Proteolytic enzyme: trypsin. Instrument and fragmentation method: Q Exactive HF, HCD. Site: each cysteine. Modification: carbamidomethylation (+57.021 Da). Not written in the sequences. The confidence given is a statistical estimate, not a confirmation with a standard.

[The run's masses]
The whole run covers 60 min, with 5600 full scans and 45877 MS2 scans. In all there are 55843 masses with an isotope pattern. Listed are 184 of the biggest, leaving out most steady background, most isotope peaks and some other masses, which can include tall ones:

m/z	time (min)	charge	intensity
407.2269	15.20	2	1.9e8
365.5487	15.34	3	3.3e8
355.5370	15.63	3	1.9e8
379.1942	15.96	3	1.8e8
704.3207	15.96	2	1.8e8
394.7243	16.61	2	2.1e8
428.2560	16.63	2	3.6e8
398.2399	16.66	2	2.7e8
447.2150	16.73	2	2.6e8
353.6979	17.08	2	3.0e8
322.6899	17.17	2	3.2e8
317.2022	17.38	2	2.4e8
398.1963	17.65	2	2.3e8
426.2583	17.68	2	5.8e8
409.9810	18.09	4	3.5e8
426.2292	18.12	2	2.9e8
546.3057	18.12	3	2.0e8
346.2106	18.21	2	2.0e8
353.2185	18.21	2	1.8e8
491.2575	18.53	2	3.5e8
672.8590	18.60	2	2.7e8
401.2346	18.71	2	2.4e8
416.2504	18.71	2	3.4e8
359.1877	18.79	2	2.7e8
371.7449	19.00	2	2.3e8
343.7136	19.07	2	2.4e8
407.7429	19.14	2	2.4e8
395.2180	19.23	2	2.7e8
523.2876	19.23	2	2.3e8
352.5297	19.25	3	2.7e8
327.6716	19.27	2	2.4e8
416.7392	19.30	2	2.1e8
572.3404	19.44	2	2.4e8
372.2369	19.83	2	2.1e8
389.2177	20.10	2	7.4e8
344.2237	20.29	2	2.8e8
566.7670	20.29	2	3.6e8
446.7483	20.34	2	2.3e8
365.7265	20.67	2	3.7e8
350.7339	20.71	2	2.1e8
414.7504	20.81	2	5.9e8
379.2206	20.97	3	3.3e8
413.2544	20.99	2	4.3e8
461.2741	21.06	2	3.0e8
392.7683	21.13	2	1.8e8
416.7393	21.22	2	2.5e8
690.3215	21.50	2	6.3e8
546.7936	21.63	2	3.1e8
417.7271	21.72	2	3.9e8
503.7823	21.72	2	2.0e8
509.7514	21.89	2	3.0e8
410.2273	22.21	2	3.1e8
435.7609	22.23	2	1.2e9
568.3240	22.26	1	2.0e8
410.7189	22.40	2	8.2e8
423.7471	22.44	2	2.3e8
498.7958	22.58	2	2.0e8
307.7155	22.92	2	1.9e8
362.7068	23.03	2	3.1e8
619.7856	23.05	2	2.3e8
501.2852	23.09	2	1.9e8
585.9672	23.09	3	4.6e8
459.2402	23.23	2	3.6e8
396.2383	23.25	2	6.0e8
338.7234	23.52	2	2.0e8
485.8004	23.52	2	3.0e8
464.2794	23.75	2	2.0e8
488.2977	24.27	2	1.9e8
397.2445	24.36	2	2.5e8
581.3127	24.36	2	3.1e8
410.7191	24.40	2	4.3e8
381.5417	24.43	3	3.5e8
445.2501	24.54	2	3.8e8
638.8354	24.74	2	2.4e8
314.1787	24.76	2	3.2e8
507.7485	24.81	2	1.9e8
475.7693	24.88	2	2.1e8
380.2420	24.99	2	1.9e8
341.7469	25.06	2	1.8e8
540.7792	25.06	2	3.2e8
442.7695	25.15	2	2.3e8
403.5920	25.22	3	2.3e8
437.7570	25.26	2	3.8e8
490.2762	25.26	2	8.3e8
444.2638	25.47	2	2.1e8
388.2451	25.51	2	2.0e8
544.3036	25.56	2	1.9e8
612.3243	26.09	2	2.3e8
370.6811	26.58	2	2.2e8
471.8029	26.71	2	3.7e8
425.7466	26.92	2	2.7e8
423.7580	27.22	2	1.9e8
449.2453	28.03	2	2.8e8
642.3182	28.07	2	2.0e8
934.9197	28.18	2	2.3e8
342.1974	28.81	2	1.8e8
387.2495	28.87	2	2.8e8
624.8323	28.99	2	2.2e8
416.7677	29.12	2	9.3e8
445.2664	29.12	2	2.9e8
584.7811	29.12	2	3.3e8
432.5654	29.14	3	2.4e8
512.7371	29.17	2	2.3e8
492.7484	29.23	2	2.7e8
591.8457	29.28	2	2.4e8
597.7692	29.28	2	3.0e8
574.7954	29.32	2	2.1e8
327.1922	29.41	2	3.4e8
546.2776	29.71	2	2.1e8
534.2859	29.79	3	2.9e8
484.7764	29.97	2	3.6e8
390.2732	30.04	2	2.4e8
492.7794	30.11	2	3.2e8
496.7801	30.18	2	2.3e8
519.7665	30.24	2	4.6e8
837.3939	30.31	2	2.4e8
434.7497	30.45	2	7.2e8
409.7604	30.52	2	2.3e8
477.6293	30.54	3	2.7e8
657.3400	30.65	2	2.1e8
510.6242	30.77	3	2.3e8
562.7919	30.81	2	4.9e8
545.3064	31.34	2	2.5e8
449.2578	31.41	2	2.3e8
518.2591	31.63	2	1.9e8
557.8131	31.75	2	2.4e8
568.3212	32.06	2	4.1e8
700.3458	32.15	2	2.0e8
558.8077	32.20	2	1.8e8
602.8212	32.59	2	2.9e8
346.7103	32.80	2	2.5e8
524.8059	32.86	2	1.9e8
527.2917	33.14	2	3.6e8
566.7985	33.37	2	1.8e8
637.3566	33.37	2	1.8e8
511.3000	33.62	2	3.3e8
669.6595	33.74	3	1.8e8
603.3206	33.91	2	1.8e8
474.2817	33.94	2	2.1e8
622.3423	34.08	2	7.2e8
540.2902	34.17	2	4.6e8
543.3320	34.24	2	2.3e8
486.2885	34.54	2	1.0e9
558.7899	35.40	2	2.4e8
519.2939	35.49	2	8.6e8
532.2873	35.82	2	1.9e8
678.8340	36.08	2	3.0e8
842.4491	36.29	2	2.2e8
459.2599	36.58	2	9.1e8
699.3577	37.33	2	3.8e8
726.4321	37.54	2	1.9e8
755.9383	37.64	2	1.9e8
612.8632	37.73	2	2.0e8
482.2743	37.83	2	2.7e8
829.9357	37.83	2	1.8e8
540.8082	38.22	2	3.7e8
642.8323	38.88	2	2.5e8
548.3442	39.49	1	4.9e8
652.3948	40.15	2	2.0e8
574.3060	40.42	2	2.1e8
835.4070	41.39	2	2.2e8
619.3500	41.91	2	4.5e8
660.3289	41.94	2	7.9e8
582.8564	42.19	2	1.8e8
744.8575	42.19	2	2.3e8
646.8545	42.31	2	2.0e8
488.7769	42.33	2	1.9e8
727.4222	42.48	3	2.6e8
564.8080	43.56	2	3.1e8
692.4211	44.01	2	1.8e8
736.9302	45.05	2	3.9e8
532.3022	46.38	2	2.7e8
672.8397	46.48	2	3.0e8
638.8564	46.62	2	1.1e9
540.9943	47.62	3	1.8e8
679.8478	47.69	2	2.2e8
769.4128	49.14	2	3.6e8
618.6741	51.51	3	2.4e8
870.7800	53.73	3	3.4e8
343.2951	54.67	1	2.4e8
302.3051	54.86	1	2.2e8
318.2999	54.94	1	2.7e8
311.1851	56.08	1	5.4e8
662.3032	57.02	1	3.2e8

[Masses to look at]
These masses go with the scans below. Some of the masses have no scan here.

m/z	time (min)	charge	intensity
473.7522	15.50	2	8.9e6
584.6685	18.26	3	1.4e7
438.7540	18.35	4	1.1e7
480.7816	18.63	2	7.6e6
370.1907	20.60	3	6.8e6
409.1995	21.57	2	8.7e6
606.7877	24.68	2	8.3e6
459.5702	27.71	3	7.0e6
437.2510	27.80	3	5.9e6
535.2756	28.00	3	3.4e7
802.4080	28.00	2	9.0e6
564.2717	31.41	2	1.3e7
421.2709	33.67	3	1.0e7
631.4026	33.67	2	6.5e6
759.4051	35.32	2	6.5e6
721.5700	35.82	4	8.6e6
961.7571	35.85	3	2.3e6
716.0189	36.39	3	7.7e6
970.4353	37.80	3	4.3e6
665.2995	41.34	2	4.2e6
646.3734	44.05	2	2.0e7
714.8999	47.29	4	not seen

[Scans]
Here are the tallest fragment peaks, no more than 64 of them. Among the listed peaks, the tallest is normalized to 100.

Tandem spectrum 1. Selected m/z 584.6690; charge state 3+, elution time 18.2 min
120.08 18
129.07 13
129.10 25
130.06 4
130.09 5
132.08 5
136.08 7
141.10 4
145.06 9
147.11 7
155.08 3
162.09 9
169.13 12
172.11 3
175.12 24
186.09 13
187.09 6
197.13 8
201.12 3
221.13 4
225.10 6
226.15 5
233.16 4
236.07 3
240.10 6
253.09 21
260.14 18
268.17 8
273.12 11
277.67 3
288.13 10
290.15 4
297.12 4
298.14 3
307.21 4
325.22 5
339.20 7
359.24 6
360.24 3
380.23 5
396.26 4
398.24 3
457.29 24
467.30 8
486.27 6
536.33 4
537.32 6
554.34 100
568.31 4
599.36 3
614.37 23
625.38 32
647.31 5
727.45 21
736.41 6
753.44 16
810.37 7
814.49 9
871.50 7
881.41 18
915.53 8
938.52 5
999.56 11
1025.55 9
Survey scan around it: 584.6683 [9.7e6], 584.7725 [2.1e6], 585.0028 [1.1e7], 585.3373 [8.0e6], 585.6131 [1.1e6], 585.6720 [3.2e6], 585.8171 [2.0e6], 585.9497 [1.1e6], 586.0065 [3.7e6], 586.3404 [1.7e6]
Ion assignments:
ion	m/z
y(1) +R	175.12
y(3) +GK	360.24
y(4) +P	457.29
y(5) +P	554.34
y(5)++	277.67
y(6) +A	625.38
y(7) +Q	753.44
y(9) +GQ	938.52
y(10) +S	1025.55
b(2) +KP	226.15
b(3) +V	325.22
b(4) +A	396.26
b(5) +A	467.30
b(6) +F	614.37
b(7) +I	727.45
b(9) +SG	871.50
b(10) +Q	999.56
y(3)-NH3++	172.11
y(5)-NH3	537.32
y(7)-NH3	736.41
b(3)-H2O	307.21
internal SG	145.06
internal PG	155.08
internal PV-CO	169.13
internal GQ	186.09
internal PV	197.13
internal IS	201.12
internal PVA	268.17
internal SGQ	273.12
internal AAF	290.15
internal PVAA	339.20
internal PPGK	380.23
internal PVAAF	486.27
internal PVAAFI	599.36
imm(F)	120.08
Sequences that fit:
1. KPVAAFISGQQAPPGKR (prob. 0.99)

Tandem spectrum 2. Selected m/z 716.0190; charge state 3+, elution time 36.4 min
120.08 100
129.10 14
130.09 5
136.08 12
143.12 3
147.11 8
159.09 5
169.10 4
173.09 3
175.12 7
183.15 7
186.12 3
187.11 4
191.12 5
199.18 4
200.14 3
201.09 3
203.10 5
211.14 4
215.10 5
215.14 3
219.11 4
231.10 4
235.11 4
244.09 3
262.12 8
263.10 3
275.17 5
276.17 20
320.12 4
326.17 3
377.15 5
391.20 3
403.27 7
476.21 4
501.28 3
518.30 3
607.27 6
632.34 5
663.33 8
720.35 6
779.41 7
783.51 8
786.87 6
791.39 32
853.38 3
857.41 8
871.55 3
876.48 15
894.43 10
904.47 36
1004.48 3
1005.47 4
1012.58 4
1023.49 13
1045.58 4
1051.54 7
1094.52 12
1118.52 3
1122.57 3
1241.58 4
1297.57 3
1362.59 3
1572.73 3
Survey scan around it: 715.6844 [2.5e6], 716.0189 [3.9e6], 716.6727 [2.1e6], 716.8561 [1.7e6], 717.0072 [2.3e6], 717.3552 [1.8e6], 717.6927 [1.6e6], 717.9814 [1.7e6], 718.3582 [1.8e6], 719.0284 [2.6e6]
Ion assignments:
ion	m/z
y(1) +K	147.11
y(3) +GA	275.17
y(4) +K	403.27
y(5) +D	518.30
y(6) +N	632.34
y(7) +F	779.41
y(8) +D	894.43
y(10) +AE	1094.52
y(11) +F	1241.58
b(5)	663.33
b(7) +AG	791.39
b(8) +L	904.47
b(9) +F	1051.54
b(10) +A	1122.57
y(1)-H2O	129.10
y(1)-NH3	130.09
y(2)-H2O	200.14
y(9)-H2O	1005.47
a(8)	876.48
internal AE-CO	173.09
internal KG	186.12
internal FA-CO	191.12
internal AE	201.09
internal FA	219.11
internal FD-CO	235.11
internal DAG	244.09
internal FN	262.12
internal FD	263.10
internal DFN	377.15
imm(F)	120.08
Sequences that fit:
1. RPFFDAGLFAEDFNDKGAK via the M+1 peak (prob. 0.99)

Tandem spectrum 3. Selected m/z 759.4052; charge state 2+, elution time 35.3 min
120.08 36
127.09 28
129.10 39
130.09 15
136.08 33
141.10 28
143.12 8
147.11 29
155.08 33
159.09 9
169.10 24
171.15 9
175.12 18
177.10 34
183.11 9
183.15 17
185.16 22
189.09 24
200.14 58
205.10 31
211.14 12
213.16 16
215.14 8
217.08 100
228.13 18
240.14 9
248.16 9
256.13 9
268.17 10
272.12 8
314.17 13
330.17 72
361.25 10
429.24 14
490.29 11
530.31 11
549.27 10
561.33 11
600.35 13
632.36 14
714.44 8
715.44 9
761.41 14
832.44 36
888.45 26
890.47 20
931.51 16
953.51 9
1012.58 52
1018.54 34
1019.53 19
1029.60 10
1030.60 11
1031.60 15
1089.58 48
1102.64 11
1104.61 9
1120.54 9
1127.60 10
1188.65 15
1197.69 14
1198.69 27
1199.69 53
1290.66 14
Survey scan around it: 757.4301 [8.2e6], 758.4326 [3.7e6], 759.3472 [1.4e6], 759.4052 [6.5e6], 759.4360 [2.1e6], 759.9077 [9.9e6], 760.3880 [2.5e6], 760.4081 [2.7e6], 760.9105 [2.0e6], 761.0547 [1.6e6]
Ion assignments:
ion	m/z
y(1) +K	147.11
y(2) +T	248.16
y(3) +L	361.25
y(4) +E	490.29
y(5) +A	561.33
y(6) +A	632.36
y(7) +E	761.41
y(8) +A	832.44
y(9) +V	931.51
y(10) +S	1018.54
y(11) +A	1089.58
y(12) +V	1188.65
b(2) +SE	217.08
b(3) +L	330.17
b(4) +V	429.24
y(1)-H2O	129.10
y(1)-NH3	130.09
a(2)	189.09
internal AEA	272.12
internal AEL	314.17
Sequences that fit:
1. SELVASVAEAAELTK (prob. 0.99)

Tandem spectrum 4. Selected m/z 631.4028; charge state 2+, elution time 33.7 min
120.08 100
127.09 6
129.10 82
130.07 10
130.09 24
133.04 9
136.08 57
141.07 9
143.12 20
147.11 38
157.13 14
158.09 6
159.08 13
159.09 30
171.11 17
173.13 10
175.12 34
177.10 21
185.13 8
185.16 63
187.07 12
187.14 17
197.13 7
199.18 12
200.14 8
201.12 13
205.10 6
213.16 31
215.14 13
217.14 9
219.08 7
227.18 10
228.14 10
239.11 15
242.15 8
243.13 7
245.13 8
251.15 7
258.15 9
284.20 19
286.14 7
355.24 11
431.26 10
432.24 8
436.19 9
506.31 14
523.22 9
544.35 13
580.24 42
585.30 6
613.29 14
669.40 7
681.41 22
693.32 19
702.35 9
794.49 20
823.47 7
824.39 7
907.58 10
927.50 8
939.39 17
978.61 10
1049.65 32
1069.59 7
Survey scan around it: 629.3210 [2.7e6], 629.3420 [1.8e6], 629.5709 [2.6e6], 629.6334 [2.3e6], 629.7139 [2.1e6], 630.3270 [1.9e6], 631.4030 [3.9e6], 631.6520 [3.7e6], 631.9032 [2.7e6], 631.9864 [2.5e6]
Ion assignments:
ion	m/z
y(1) +K	147.11
y(4) +GNL	431.26
y(5) +L	544.35
y(6) +H	681.41
y(7) +L	794.49
y(8) +I	907.58
y(9) +A	978.61
y(10) +A	1049.65
b(2) +IV	213.16
b(3) +A	284.20
b(4) +A	355.24
y(1)-H2O	129.10
y(1)-NH3	130.09
a(2)	185.16
internal VAA	242.15
Sequences that fit:
1. IVAAILHLGNLK (prob. 0.99)

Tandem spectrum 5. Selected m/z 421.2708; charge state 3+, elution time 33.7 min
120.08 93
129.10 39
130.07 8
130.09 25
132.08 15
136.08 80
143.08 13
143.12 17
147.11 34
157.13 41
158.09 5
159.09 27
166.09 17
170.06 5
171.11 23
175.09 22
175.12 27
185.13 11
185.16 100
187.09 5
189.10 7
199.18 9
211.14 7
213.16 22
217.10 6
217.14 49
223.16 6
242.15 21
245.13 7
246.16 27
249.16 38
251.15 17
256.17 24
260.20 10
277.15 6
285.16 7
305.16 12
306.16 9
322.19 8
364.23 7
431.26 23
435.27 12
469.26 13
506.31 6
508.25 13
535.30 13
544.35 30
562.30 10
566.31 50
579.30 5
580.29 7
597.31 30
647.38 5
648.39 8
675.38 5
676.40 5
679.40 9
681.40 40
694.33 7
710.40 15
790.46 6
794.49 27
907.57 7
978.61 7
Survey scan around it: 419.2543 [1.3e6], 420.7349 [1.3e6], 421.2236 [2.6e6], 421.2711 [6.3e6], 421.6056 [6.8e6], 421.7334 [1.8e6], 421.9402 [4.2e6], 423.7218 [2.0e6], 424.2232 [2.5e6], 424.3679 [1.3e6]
The same neutral mass as scan 4, at another charge and at about the same time. The peaks in common include scan 4's b(2), y(1), y(4), y(5), y(6), y(7), y(8) and y(9).
Ion assignments:
ion	m/z
y(1) +K	147.11
y(2) +L	260.20
y(4) +GN	431.26
y(5) +L	544.35
y(6) +H	681.40
y(7) +L	794.49
y(8) +I	907.57
y(9) +A	978.61
b(2) +IV	213.16
y(1)-H2O	129.10
y(1)-NH3	130.09
a(2)	185.16
internal VAA	242.15
internal AAI	256.17
internal ILH	364.23
internal AILH	435.27
Sequences that fit:
1. IVAAILHLGNLK (prob. 0.99)

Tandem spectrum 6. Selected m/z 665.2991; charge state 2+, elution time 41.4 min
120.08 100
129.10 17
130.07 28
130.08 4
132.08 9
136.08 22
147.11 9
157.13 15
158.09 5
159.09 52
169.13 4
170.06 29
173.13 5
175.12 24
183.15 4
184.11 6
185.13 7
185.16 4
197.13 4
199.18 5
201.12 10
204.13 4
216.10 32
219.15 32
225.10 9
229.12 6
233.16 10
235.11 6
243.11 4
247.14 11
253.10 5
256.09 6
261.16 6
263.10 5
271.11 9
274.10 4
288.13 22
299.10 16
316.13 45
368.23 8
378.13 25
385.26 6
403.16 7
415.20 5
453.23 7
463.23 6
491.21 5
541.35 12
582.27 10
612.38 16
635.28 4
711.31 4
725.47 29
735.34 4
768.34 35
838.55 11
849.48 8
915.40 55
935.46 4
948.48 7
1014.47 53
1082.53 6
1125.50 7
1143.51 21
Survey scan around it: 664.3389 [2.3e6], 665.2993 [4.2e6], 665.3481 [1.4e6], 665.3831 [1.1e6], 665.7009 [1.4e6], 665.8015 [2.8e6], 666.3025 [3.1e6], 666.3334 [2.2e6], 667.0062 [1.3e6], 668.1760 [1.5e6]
Ion assignments:
ion	m/z
y(1) +R	175.12
y(3) +MF	453.23
y(4) +E	582.27
y(5) +E	711.31
y(6) +G	768.34
y(7) +F	915.40
y(8) +V	1014.47
y(9) +E	1143.51
b(2) +WE	316.13
b(3) +V	415.20
y(1)-NH3	158.09
y(9)-H2O	1125.50
a(2)	288.13
internal EV-CO	201.12
internal VF-CO	219.15
internal EV	229.12
internal VF	247.14
imm(F)	120.08
imm(W)	159.09
Sequences that fit:
1. WEVFGEEMFR (prob. 0.99)

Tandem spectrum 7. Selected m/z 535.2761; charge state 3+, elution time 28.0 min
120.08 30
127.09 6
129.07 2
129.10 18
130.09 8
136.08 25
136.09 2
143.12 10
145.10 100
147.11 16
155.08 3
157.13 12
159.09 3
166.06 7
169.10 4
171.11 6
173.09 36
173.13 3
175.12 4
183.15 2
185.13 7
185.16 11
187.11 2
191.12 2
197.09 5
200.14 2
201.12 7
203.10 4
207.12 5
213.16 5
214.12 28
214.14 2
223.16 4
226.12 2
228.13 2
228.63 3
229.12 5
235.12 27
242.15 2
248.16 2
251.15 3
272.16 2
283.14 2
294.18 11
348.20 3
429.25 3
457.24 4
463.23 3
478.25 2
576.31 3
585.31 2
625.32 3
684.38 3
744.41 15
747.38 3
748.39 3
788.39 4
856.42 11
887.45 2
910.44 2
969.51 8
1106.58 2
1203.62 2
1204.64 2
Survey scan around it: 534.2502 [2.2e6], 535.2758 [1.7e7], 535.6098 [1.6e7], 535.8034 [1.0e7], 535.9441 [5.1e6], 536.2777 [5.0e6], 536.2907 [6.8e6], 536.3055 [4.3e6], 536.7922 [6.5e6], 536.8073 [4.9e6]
Ion assignments:
ion	m/z
y(1) +K	147.11
y(2) +F	294.18
y(3) +Y	457.24
y(4) +Q	585.31
y(5) +V	684.38
y(7) +GD	856.42
y(8) +I	969.51
y(9) +H	1106.58
y(10) +P	1203.62
b(2) +TA	173.09
b(3) +V	272.16
b(7)	748.39
y(1)-H2O	129.10
y(1)-NH3	130.09
b(2)-H2O	155.08
a(2)	145.10
internal AV-CO	143.12
internal AV	171.11
internal VQ-CO	200.14
internal VE-CO	201.12
internal PH-CO	207.12
internal HI-CO	223.16
internal VQ	228.13
internal VE	229.12
internal PH	235.12
internal HI	251.15
internal PHI	348.20
internal VEPH	463.23
imm(F)	120.08
imm(Y)	136.08
Sequences that fit:
1. TAVEPHIGDVQYFK (prob. 0.99)

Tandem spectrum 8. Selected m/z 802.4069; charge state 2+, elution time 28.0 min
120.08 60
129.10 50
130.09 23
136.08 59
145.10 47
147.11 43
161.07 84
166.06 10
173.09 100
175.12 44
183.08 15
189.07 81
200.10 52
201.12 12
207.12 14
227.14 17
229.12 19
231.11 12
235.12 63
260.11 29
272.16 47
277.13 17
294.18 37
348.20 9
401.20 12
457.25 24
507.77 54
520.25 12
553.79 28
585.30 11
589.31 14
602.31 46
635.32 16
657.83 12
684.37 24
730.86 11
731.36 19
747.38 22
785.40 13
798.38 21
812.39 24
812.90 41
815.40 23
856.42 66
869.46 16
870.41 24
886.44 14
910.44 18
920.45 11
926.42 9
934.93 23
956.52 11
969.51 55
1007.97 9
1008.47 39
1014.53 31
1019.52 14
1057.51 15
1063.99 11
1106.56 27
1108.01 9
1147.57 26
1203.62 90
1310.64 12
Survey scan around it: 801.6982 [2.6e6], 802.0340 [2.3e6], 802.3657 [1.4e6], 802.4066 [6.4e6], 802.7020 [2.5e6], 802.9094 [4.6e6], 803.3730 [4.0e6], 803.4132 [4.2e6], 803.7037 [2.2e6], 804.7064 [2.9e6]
Same neutral mass as scan 7, in a different charge state and at about the same time. The peaks in common include that scan's y(2), y(3), y(4), y(5), y(7), y(8), y(9) and y(10).
Ion assignments:
ion	m/z
y(1) +K	147.11
y(2) +F	294.18
y(3) +Y	457.25
y(4) +Q	585.30
y(5) +V	684.37
y(7) +GD	856.42
y(8) +I	969.51
y(9) +H	1106.56
y(9)++	553.79
y(10) +P	1203.62
y(10)++	602.31
b(2) +TA	173.09
b(3) +V	272.16
b(4) +E	401.20
b(6) +PH	635.32
b(9) +IGD	920.45
b(10) +V	1019.52
b(11) +Q	1147.57
b(12) +Y	1310.64
y(1)-H2O	129.10
y(1)-NH3	130.09
y(11)-H2O++	657.83
a(2)	145.10
internal VE-CO	201.12
internal PH-CO	207.12
internal VE	229.12
internal PH	235.12
internal PHI	348.20
internal PHIGD	520.25
imm(F)	120.08
imm(Y)	136.08
Sequences that fit:
1. TAVEPHIGDVQYFK (prob. 0.99)

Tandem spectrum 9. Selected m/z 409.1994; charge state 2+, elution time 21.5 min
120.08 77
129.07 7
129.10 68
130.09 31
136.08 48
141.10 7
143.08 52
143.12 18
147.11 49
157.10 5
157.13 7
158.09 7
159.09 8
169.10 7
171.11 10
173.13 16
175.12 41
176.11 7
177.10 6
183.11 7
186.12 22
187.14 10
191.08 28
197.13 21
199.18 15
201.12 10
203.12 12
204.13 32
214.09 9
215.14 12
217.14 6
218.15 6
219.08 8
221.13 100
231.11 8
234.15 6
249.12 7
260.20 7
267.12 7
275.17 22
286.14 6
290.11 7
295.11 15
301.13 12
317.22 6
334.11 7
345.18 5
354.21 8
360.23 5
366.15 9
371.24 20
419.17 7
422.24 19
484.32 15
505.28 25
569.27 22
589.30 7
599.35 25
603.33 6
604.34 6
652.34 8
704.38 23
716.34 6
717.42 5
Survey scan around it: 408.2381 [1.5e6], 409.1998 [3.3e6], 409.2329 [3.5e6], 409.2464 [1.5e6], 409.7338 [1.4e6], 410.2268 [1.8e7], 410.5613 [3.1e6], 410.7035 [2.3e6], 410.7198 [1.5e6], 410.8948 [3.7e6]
Ion assignments:
ion	m/z
y(1) +K	147.11
y(2) +G	204.13
y(3) +A	275.17
y(4) +F	422.24
y(5) +M[Oxidation]	569.27
y(6) +F	716.34
b(2) +TF	249.12
y(1)-H2O	129.10
y(1)-NH3	130.09
y(2)-H2O	186.12
y(5)-CH4SO	505.28
b(2)-H2O	231.11
a(2)	221.13
internal M[Oxidation]FA	366.15
imm(F)	120.08
Sequences that fit:
1. TFM[Oxidation]FAGK (prob. 0.99)

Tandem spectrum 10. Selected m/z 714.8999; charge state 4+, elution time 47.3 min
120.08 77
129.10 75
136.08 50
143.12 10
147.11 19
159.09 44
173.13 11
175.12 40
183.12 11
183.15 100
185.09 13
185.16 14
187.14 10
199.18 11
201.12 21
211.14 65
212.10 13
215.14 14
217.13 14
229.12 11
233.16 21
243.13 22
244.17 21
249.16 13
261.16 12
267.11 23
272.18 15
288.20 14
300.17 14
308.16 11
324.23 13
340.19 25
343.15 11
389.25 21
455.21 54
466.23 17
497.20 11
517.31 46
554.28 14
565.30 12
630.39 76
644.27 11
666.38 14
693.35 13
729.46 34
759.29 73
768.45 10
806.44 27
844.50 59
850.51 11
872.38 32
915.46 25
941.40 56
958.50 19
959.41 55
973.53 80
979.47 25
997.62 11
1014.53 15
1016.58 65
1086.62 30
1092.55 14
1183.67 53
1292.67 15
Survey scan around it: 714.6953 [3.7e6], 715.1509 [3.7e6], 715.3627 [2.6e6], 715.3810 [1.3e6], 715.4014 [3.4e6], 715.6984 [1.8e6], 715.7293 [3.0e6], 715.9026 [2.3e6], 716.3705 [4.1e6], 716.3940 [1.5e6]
Ion assignments:
ion	m/z
y(1) +K	147.11
y(2) +P	244.17
y(8)	979.47
y(9) +I	1092.55
y(11) +SL	1292.67
y(1)-H2O	129.10
b(2)-H2O	212.10
b(4)-NH3	455.21
b(5)-NH3	554.28
b(6)-H2O	666.38
b(8)-H2O	850.51
imm(F)	120.08
Sequences that fit:
1. QTLEVIALKPMNIISLIDEESKFPK (prob. 0.60)

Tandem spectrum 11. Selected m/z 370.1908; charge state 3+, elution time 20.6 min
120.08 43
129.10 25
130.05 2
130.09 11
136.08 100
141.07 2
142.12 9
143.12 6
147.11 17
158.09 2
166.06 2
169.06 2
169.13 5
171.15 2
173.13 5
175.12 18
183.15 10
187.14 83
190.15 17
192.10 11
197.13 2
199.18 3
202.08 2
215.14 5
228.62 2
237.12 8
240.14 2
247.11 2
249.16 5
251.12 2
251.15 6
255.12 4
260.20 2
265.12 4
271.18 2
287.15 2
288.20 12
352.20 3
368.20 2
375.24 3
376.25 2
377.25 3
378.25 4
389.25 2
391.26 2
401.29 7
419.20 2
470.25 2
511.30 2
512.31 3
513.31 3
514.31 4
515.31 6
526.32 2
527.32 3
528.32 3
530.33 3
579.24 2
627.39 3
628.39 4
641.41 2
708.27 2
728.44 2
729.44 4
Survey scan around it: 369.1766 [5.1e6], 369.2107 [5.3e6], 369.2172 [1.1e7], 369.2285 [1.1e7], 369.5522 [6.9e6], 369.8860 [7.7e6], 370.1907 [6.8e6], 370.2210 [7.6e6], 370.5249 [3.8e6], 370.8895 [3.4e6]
Ion assignments:
ion	m/z
y(1) +R	175.12
y(2) +L	288.20
y(3) +L	401.29
y(4) +E	530.33
b(3) +FRD	419.20
b(4) +C	579.24
b(5) +E	708.27
y(1)-NH3	158.09
y(2)-NH3	271.18
y(4)-H2O	512.31
y(4)-NH3	513.31
b(2)-NH3	287.15
imm(F)	120.08
Sequences that fit:
1. FRDCELLR (prob. 0.90)

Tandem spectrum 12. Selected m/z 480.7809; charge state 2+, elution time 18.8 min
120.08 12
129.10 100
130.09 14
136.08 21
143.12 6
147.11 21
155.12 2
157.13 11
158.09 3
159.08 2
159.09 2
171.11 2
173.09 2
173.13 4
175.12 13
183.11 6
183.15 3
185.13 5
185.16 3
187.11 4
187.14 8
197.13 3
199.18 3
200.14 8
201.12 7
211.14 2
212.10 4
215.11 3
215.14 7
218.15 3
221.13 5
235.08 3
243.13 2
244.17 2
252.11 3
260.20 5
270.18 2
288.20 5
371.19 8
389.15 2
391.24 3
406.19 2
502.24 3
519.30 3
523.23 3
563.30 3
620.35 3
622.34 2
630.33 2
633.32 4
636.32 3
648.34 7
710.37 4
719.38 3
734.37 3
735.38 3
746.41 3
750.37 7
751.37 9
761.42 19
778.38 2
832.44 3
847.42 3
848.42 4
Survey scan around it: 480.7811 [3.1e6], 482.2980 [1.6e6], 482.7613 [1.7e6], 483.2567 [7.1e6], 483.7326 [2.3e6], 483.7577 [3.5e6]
Ion assignments:
ion	m/z
y(1) +K	147.11
y(2) +L	260.20
y(3) +M	391.24
y(4) +Q	519.30
y(5) +E	648.34
y(6) +L	761.42
b(2) +AK	200.14
y(1)-H2O	129.10
y(1)-NH3	130.09
y(5)-H2O	630.33
b(2)-NH3	183.11
internal LEQ	371.19
internal EQM	389.15
Sequences that fit:
1. AKLEQMLK (prob. 0.99)

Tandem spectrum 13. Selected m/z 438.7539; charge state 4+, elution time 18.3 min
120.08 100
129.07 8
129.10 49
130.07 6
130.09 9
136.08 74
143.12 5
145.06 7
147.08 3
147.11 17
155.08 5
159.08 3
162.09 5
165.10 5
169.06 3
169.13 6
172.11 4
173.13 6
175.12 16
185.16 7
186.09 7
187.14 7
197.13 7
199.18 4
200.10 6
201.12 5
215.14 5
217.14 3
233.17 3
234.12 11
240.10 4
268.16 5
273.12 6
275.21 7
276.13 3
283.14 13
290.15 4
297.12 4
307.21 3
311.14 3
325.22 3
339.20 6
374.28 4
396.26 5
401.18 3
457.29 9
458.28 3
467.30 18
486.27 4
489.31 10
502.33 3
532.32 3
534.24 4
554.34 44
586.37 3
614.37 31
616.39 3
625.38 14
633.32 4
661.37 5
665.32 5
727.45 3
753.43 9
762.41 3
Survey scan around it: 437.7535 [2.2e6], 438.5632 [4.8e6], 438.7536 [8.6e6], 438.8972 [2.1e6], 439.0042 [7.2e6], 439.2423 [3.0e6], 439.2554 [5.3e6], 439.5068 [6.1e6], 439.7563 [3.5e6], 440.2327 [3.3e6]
Same neutral mass as scan 1, in a different charge state and at about the same time. Shared peaks include that scan's b(5), b(6), b(7), y(1), y(4), y(5), y(6) and y(7).
Ion assignments:
ion	m/z
y(1) +R	175.12
y(4) +PGK	457.29
y(5) +P	554.34
y(6) +A	625.38
y(7) +Q	753.43
b(3) +KPV	325.22
b(4) +A	396.26
b(5) +A	467.30
b(6) +F	614.37
b(7) +I	727.45
y(3)-NH3++	172.11
b(3)-H2O	307.21
a(6)	586.37
internal PVA	268.16
internal SGQ	273.12
internal AAF	290.15
internal PVAA	339.20
internal SGQQ	401.18
internal PVAAF	486.27
imm(F)	120.08
Sequences that fit:
1. KPVAAFISGQQAPPGKR (prob. 0.99)

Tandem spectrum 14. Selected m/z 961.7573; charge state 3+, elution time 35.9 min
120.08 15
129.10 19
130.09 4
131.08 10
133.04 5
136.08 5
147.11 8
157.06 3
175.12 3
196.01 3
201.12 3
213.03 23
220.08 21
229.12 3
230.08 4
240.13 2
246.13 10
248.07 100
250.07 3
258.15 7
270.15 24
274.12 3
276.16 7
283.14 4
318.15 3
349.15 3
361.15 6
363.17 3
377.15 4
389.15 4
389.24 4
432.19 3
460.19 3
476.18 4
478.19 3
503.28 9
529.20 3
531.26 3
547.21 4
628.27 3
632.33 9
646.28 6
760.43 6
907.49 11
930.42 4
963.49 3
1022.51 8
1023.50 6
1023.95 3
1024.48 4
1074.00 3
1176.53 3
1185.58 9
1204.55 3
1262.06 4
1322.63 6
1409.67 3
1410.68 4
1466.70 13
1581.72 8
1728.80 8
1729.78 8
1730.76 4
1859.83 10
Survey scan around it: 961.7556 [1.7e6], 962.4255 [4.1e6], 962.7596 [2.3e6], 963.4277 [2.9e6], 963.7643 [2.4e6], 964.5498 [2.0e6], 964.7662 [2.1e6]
Ion assignments:
ion	m/z
y(1) +K	147.11
y(2) +E	276.16
y(3) +I	389.24
y(4) +N	503.28
y(5) +E	632.33
y(6) +K	760.43
y(7) +F	907.49
y(8) +D	1022.51
y(9) +Y	1185.58
y(10) +H	1322.63
y(11) +S	1409.67
y(12) +G	1466.70
y(13) +D	1581.72
y(14) +F	1728.80
y(15) +M	1859.83
y(15)++	930.42
y(18)++ +TSV	1074.00
y(21)++ +GGF	1204.55
y(22)++ +D	1262.06
b(2) +SC	248.07
b(3) +I	361.15
b(4) +D	476.18
y(1)-H2O	129.10
y(1)-NH3	130.09
y(2)-H2O	258.15
a(2)	220.08
internal ID-CO	201.12
internal ID	229.12
internal DGG	230.08
internal CI-CO	246.13
internal CI	274.12
internal SVM	318.15
internal GGFT	363.17
internal DGGF	377.15
internal CID	389.15
imm(F)	120.08
imm(C(cam))	133.04
imm(Y)	136.08
y(11) 13C	1410.68
Sequences that fit:
1. SCIDGGFTSVMFDGSHYDFKENIEK (prob. 0.99)

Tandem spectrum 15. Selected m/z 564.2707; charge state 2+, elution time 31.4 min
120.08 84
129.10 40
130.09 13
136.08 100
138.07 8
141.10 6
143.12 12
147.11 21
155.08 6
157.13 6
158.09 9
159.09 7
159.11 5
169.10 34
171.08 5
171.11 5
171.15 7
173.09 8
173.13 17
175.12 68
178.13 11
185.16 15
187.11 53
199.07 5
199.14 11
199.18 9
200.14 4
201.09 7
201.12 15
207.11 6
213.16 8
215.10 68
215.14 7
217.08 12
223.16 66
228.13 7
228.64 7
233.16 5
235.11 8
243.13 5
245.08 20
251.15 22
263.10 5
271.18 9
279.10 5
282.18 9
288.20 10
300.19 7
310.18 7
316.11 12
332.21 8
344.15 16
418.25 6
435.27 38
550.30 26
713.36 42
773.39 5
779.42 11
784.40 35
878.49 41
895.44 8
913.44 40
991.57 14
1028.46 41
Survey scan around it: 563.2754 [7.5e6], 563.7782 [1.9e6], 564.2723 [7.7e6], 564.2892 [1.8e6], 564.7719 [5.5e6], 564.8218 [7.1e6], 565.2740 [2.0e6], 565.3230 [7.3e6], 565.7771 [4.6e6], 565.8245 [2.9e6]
Ion assignments:
ion	m/z
y(1) +R	175.12
y(2) +L	288.20
y(3) +F	435.27
y(4) +D	550.30
y(5) +Y	713.36
y(6) +A	784.40
y(7) +E	913.44
y(8) +D	1028.46
b(2) +VD	215.10
b(3) +E	344.15
y(1)-NH3	158.09
y(2)-NH3	271.18
y(3)-NH3	418.25
y(7)-H2O	895.44
a(2)	187.11
internal EA-CO	173.09
internal EA	201.09
internal AY-CO	207.11
internal DE-CO	217.08
internal AY	235.11
internal DE	245.08
internal DF	263.10
internal YD	279.10
internal DEA	316.11
imm(F)	120.08
imm(Y)	136.08
Sequences that fit:
1. VDEAYDFLR (prob. 0.99)

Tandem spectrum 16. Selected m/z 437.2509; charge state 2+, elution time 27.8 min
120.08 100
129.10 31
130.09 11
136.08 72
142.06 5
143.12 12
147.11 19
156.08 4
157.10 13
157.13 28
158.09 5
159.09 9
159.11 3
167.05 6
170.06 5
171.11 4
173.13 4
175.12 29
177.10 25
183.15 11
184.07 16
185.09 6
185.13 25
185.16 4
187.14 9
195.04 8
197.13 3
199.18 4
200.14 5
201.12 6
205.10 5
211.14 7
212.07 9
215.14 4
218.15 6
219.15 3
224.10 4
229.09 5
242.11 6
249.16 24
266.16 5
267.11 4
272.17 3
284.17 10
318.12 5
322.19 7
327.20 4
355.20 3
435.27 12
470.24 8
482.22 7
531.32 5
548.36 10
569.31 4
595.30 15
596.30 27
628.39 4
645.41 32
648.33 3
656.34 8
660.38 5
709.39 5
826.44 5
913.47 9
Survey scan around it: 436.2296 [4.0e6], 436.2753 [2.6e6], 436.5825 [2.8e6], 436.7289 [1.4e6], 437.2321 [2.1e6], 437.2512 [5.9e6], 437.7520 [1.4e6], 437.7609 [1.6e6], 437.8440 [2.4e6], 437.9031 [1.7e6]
Ion assignments:
ion	m/z
y(1) +R	175.12
y(2) +F	322.19
y(3) +L	435.27
y(4) +L	548.36
y(5) +P	645.41
b(2) +NN	229.09
y(1)-NH3	158.09
y(5)-NH3	628.39
b(2)-NH3	212.07
imm(F)	120.08
Sequences that fit:
1. NNPLLFR (prob. 0.85)

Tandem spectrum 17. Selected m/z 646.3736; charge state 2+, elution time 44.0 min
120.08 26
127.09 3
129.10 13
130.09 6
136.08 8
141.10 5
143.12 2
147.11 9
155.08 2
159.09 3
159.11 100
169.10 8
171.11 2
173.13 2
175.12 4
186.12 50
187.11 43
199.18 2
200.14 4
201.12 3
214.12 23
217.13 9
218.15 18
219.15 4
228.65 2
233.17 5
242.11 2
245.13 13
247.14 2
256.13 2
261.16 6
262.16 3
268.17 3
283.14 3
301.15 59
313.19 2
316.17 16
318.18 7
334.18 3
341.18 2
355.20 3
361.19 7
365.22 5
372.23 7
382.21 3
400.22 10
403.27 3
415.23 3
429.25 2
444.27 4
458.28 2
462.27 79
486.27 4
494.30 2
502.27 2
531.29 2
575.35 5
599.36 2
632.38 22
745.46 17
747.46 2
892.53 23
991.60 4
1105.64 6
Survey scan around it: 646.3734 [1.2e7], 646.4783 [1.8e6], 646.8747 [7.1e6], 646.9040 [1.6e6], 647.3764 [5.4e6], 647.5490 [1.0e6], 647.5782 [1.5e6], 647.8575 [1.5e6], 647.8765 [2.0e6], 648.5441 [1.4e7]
Ion assignments:
ion	m/z
y(1) +K	147.11
y(2) +A	218.15
y(3) +F	365.22
y(4) +P	462.27
y(5) +L	575.35
y(6) +G	632.38
y(7) +L	745.46
y(8) +F	892.53
y(9) +V	991.60
y(10) +N	1105.64
b(2) +SV	187.11
b(3) +N	301.15
b(4) +V	400.22
y(1)-H2O	129.10
y(1)-NH3	130.09
y(2)-H2O	200.14
y(2)-NH3	201.12
b(2)-H2O	169.10
b(3)-H2O	283.14
b(4)-H2O	382.21
a(2)	159.11
a(4)	372.23
internal LG-CO	143.12
internal LG	171.11
internal VN-CO	186.12
internal VN	214.12
internal PF-CO	217.13
internal VF-CO	219.15
internal FL-CO	233.17
internal PF	245.13
internal VF	247.14
internal FL	261.16
internal GLP	268.17
internal VNV	313.19
internal PFA	316.17
internal FLG	318.18
internal NVF	361.19
internal GLPF	415.23
internal LPFA	429.25
imm(F)	120.08
Sequences that fit:
1. SVNVFLGLPFAK (prob. 0.99)

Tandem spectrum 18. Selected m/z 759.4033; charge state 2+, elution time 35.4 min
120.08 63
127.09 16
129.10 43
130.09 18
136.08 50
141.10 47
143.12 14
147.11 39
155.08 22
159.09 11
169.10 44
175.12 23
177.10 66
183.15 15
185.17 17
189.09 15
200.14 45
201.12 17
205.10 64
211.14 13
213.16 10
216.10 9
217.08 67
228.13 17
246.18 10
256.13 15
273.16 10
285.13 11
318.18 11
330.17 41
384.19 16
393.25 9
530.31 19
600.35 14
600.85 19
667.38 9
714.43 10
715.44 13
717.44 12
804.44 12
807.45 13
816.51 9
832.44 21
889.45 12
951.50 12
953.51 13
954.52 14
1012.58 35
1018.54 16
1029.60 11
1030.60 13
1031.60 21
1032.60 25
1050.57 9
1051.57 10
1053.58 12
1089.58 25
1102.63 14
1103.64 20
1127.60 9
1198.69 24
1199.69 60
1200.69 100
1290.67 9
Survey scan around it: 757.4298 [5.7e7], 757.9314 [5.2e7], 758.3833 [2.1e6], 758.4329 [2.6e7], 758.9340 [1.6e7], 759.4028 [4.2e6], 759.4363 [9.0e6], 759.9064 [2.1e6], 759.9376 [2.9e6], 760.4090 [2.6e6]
Same precursor as scan 3 and at about the same time. Shared peaks include scan 3's b(2), b(3), y(1), y(8), y(10) and y(11).
Ion assignments:
ion	m/z
y(1) +K	147.11
y(8)	832.44
y(10) +SV	1018.54
y(11) +A	1089.58
b(2) +SE	217.08
b(3) +L	330.17
y(1)-H2O	129.10
y(1)-NH3	130.09
a(2)	189.09
Sequences that fit:
1. SELVASVAEAAELTK (prob. 0.90)

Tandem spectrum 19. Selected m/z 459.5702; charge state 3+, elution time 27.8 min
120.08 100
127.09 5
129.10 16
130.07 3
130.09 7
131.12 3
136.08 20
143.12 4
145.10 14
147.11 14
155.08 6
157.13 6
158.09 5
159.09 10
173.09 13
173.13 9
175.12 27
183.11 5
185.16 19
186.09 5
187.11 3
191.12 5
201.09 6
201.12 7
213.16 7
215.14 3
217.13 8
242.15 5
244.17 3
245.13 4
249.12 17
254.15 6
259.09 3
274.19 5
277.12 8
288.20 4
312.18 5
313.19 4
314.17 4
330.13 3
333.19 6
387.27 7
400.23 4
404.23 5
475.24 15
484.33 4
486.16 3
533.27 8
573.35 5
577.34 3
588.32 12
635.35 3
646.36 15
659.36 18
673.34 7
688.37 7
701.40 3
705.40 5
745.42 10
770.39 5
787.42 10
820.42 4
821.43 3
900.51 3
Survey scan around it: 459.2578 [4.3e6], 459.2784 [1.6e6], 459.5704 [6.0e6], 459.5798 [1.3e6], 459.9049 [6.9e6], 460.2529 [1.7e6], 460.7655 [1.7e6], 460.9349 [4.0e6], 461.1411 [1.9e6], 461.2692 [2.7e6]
Ion assignments:
ion	m/z
y(1) +R	175.12
y(2) +H	312.18
y(3) +Y	475.24
y(4) +I	588.32
y(5) +A	659.36
y(6) +Q	787.42
y(7) +L	900.51
b(2) +FE	277.12
y(1)-NH3	158.09
y(6)-NH3	770.39
a(2)	249.12
internal EA-CO	173.09
internal EA	201.09
internal LQ	242.15
internal EE	259.09
internal ALQ	313.19
internal EAL	314.17
internal EEA	330.13
imm(F)	120.08
imm(Y)	136.08
Sequences that fit:
1. FEEALQAIYHR (prob. 0.99)

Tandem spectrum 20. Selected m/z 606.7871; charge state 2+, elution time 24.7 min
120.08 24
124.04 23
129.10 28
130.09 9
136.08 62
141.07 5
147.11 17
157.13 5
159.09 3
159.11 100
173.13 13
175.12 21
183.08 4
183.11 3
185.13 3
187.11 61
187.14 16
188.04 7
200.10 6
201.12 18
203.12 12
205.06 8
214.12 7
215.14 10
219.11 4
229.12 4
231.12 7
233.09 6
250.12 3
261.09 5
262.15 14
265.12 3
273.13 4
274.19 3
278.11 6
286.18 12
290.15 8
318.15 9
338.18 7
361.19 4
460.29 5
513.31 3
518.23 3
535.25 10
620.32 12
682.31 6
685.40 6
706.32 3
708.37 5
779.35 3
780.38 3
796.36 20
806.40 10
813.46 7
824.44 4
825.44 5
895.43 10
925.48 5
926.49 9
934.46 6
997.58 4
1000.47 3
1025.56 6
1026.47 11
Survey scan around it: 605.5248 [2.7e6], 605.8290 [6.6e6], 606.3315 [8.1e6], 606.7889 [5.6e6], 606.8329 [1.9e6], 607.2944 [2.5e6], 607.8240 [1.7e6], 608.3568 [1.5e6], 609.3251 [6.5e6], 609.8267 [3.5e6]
Ion assignments:
ion	m/z
y(1) +R	175.12
y(2) +S	262.15
y(5) +GSE	535.25
y(6) +F	682.31
y(7) +N	796.36
y(8) +V	895.43
y(9) +M	1026.47
b(2) +SV	187.11
b(3) +M	318.15
a(2)	159.11
a(3)	290.15
internal VM-CO	203.12
internal VN	214.12
internal VM	231.12
internal VNF	361.19
imm(F)	120.08
Sequences that fit:
1. SVMVNFGSESR (prob. 0.99)
Another precursor seems to contribute: TIAIQTAPQIR/2 at m/z 606.36, with b(2) 215.14, b(3) 286.18, y(4) 513.31, y(6) 685.40, y(7) 813.46, y(9) 997.58

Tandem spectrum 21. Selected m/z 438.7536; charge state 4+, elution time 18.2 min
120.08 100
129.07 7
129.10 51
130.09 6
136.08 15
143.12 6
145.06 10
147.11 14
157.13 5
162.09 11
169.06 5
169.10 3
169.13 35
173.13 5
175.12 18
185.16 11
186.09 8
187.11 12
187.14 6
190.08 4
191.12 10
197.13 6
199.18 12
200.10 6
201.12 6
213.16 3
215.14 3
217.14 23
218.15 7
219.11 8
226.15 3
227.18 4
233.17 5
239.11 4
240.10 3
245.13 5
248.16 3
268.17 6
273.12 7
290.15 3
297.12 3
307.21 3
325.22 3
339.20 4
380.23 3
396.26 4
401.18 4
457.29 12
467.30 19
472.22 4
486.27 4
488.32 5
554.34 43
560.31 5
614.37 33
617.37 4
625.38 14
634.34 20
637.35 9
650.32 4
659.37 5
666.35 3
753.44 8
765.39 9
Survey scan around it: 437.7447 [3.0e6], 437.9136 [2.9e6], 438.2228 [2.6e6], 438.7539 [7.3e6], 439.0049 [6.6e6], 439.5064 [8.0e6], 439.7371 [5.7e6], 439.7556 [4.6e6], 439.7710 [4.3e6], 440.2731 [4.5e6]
Same neutral mass as scan 1, at another charge and at about the same time. Shared peaks include that scan's b(4), b(5), b(6), y(1), y(4), y(5), y(6) and y(7).
Ion assignments:
ion	m/z
y(1) +R	175.12
y(4) +PGK	457.29
y(5) +P	554.34
y(6) +A	625.38
y(7) +Q	753.44
b(2) +KP	226.15
b(3) +V	325.22
b(4) +A	396.26
b(5) +A	467.30
b(6) +F	614.37
b(3)-H2O	307.21
internal SG	145.06
internal AP	169.10
internal PV-CO	169.13
internal IS-CO	173.13
internal GQ	186.09
internal AF-CO	191.12
internal PV	197.13
internal QA	200.10
internal IS	201.12
internal AF	219.11
internal PVA	268.17
internal SGQ	273.12
internal PVAA	339.20
internal PPGK	380.23
internal SGQQ	401.18
internal PVAAF	486.27
imm(F)	120.08
Sequences that fit:
1. KPVAAFISGQQAPPGKR (prob. 0.99)

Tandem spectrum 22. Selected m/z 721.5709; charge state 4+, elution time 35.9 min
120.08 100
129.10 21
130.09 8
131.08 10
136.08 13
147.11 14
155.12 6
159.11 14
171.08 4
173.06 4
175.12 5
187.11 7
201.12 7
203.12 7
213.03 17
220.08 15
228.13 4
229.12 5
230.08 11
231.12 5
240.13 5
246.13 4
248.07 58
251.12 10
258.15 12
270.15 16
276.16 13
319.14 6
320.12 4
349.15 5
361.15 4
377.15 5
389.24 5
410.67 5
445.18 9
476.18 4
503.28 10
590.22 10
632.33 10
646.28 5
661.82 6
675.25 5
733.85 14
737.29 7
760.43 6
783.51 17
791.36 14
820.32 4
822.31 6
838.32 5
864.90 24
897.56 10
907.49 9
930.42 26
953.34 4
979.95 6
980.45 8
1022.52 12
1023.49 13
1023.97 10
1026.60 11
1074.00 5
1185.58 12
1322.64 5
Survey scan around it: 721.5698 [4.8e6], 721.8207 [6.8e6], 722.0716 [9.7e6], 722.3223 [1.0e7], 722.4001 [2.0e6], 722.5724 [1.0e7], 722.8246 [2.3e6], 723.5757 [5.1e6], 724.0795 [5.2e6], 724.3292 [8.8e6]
Same neutral mass as scan 14, in a different charge state and at about the same time. The peaks in common include that scan's y(5), y(6), y(7), y(8), y(9), y(10), y(15)++ and y(18)++.
Ion assignments:
ion	m/z
y(1) +K	147.11
y(2) +E	276.16
y(3) +I	389.24
y(4) +N	503.28
y(5) +E	632.33
y(6) +K	760.43
y(7) +F	907.49
y(8) +D	1022.52
y(9) +Y	1185.58
y(10) +H	1322.64
y(10)++	661.82
y(12)++ +GS	733.85
y(13)++ +D	791.36
y(14)++ +F	864.90
y(15)++ +M	930.42
y(16)++ +V	979.95
y(18)++ +TS	1074.00
b(2) +SC	248.07
b(3) +I	361.15
b(4) +D	476.18
b(6) +GG	590.22
b(7) +F	737.29
y(1)-H2O	129.10
y(1)-NH3	130.09
y(2)-H2O	258.15
b(8)-H2O	820.32
a(2)	220.08
internal SV-CO	159.11
internal DG	173.06
internal SV	187.11
internal ID-CO	201.12
internal VM-CO	203.12
internal NI	228.13
internal ID	229.12
internal DGG	230.08
internal VM	231.12
internal FDG	320.12
internal DGGF	377.15
imm(F)	120.08
imm(Y)	136.08
y(16)++ 13C	980.45
Sequences that fit:
1. SCIDGGFTSVMFDGSHYDFKENIEK (prob. 0.99)

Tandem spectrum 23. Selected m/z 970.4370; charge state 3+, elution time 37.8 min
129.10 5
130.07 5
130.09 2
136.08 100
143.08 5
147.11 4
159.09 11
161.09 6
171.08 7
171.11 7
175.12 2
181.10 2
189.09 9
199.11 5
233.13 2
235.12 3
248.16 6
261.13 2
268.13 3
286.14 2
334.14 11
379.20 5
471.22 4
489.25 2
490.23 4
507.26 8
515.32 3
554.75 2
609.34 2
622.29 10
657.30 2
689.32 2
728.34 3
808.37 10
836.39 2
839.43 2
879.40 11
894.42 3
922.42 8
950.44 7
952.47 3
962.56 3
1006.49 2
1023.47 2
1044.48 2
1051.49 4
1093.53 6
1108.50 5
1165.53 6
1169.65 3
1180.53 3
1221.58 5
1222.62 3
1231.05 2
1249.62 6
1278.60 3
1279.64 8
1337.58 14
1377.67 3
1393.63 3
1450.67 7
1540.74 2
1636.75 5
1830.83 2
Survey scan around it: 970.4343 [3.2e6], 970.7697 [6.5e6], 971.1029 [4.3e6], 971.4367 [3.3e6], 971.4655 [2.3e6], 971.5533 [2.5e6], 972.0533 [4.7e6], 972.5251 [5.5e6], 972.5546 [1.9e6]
Ion assignments:
ion	m/z
y(1) +K	147.11
y(2) +T	248.16
y(3) +M	379.20
y(4) +Q	507.26
y(5) +D	622.29
y(6) +W	808.37
y(7) +A	879.40
y(8) +A	950.44
y(9) +T	1051.49
y(10) +N	1165.53
y(12) +GD	1337.58
y(13) +L	1450.67
y(14) +W	1636.75
y(16) +GH	1830.83
y(18)++ +WA	1044.48
y(19)++ +Q	1108.50
y(21)++ +SG	1180.53
y(22)++ +T	1231.05
b(2) +ST	189.09
y(1)-H2O	129.10
y(1)-NH3	130.09
y(3)-H2O++	181.10
y(4)-H2O	489.25
y(4)-NH3	490.23
b(2)-H2O	171.08
b(3)-H2O	334.14
a(2)	161.09
internal AA	143.08
internal LG	171.11
internal PT	199.11
internal YP-CO	233.13
internal YP	261.13
internal PTS-H2O	268.13
internal PTS	286.14
internal PTSGQ	471.22
internal PTSGQW	657.30
imm(Y)	136.08
imm(W)	159.09
Sequences that fit:
1. STYPTSGQWAGHWLGDNTAAWDQMTK (prob. 0.99)

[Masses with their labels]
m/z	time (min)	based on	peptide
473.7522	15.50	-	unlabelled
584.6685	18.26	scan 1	KPVAAFISGQQAPPGKR
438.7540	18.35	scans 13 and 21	KPVAAFISGQQAPPGKR
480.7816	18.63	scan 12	AKLEQMLK
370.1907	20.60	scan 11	FRDCELLR
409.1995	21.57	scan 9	TFM[Oxidation]FAGK
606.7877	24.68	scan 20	SVMVNFGSESR
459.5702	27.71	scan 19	FEEALQAIYHR
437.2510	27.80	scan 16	NNPLLFR
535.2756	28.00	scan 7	TAVEPHIGDVQYFK
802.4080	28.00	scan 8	TAVEPHIGDVQYFK
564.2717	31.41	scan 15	VDEAYDFLR
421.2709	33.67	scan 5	IVAAILHLGNLK
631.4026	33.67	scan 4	IVAAILHLGNLK
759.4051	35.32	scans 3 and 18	SELVASVAEAAELTK
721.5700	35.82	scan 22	SCIDGGFTSVMFDGSHYDFKENIEK
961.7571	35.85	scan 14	SCIDGGFTSVMFDGSHYDFKENIEK
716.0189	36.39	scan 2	RPFFDAGLFAEDFNDKGAK via the M+1 peak
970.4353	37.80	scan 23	STYPTSGQWAGHWLGDNTAAWDQMTK
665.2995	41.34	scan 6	WEVFGEEMFR
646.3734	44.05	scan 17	SVNVFLGLPFAK
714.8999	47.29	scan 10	QTLEVIALKPMNIISLIDEESKFPK (uncertain)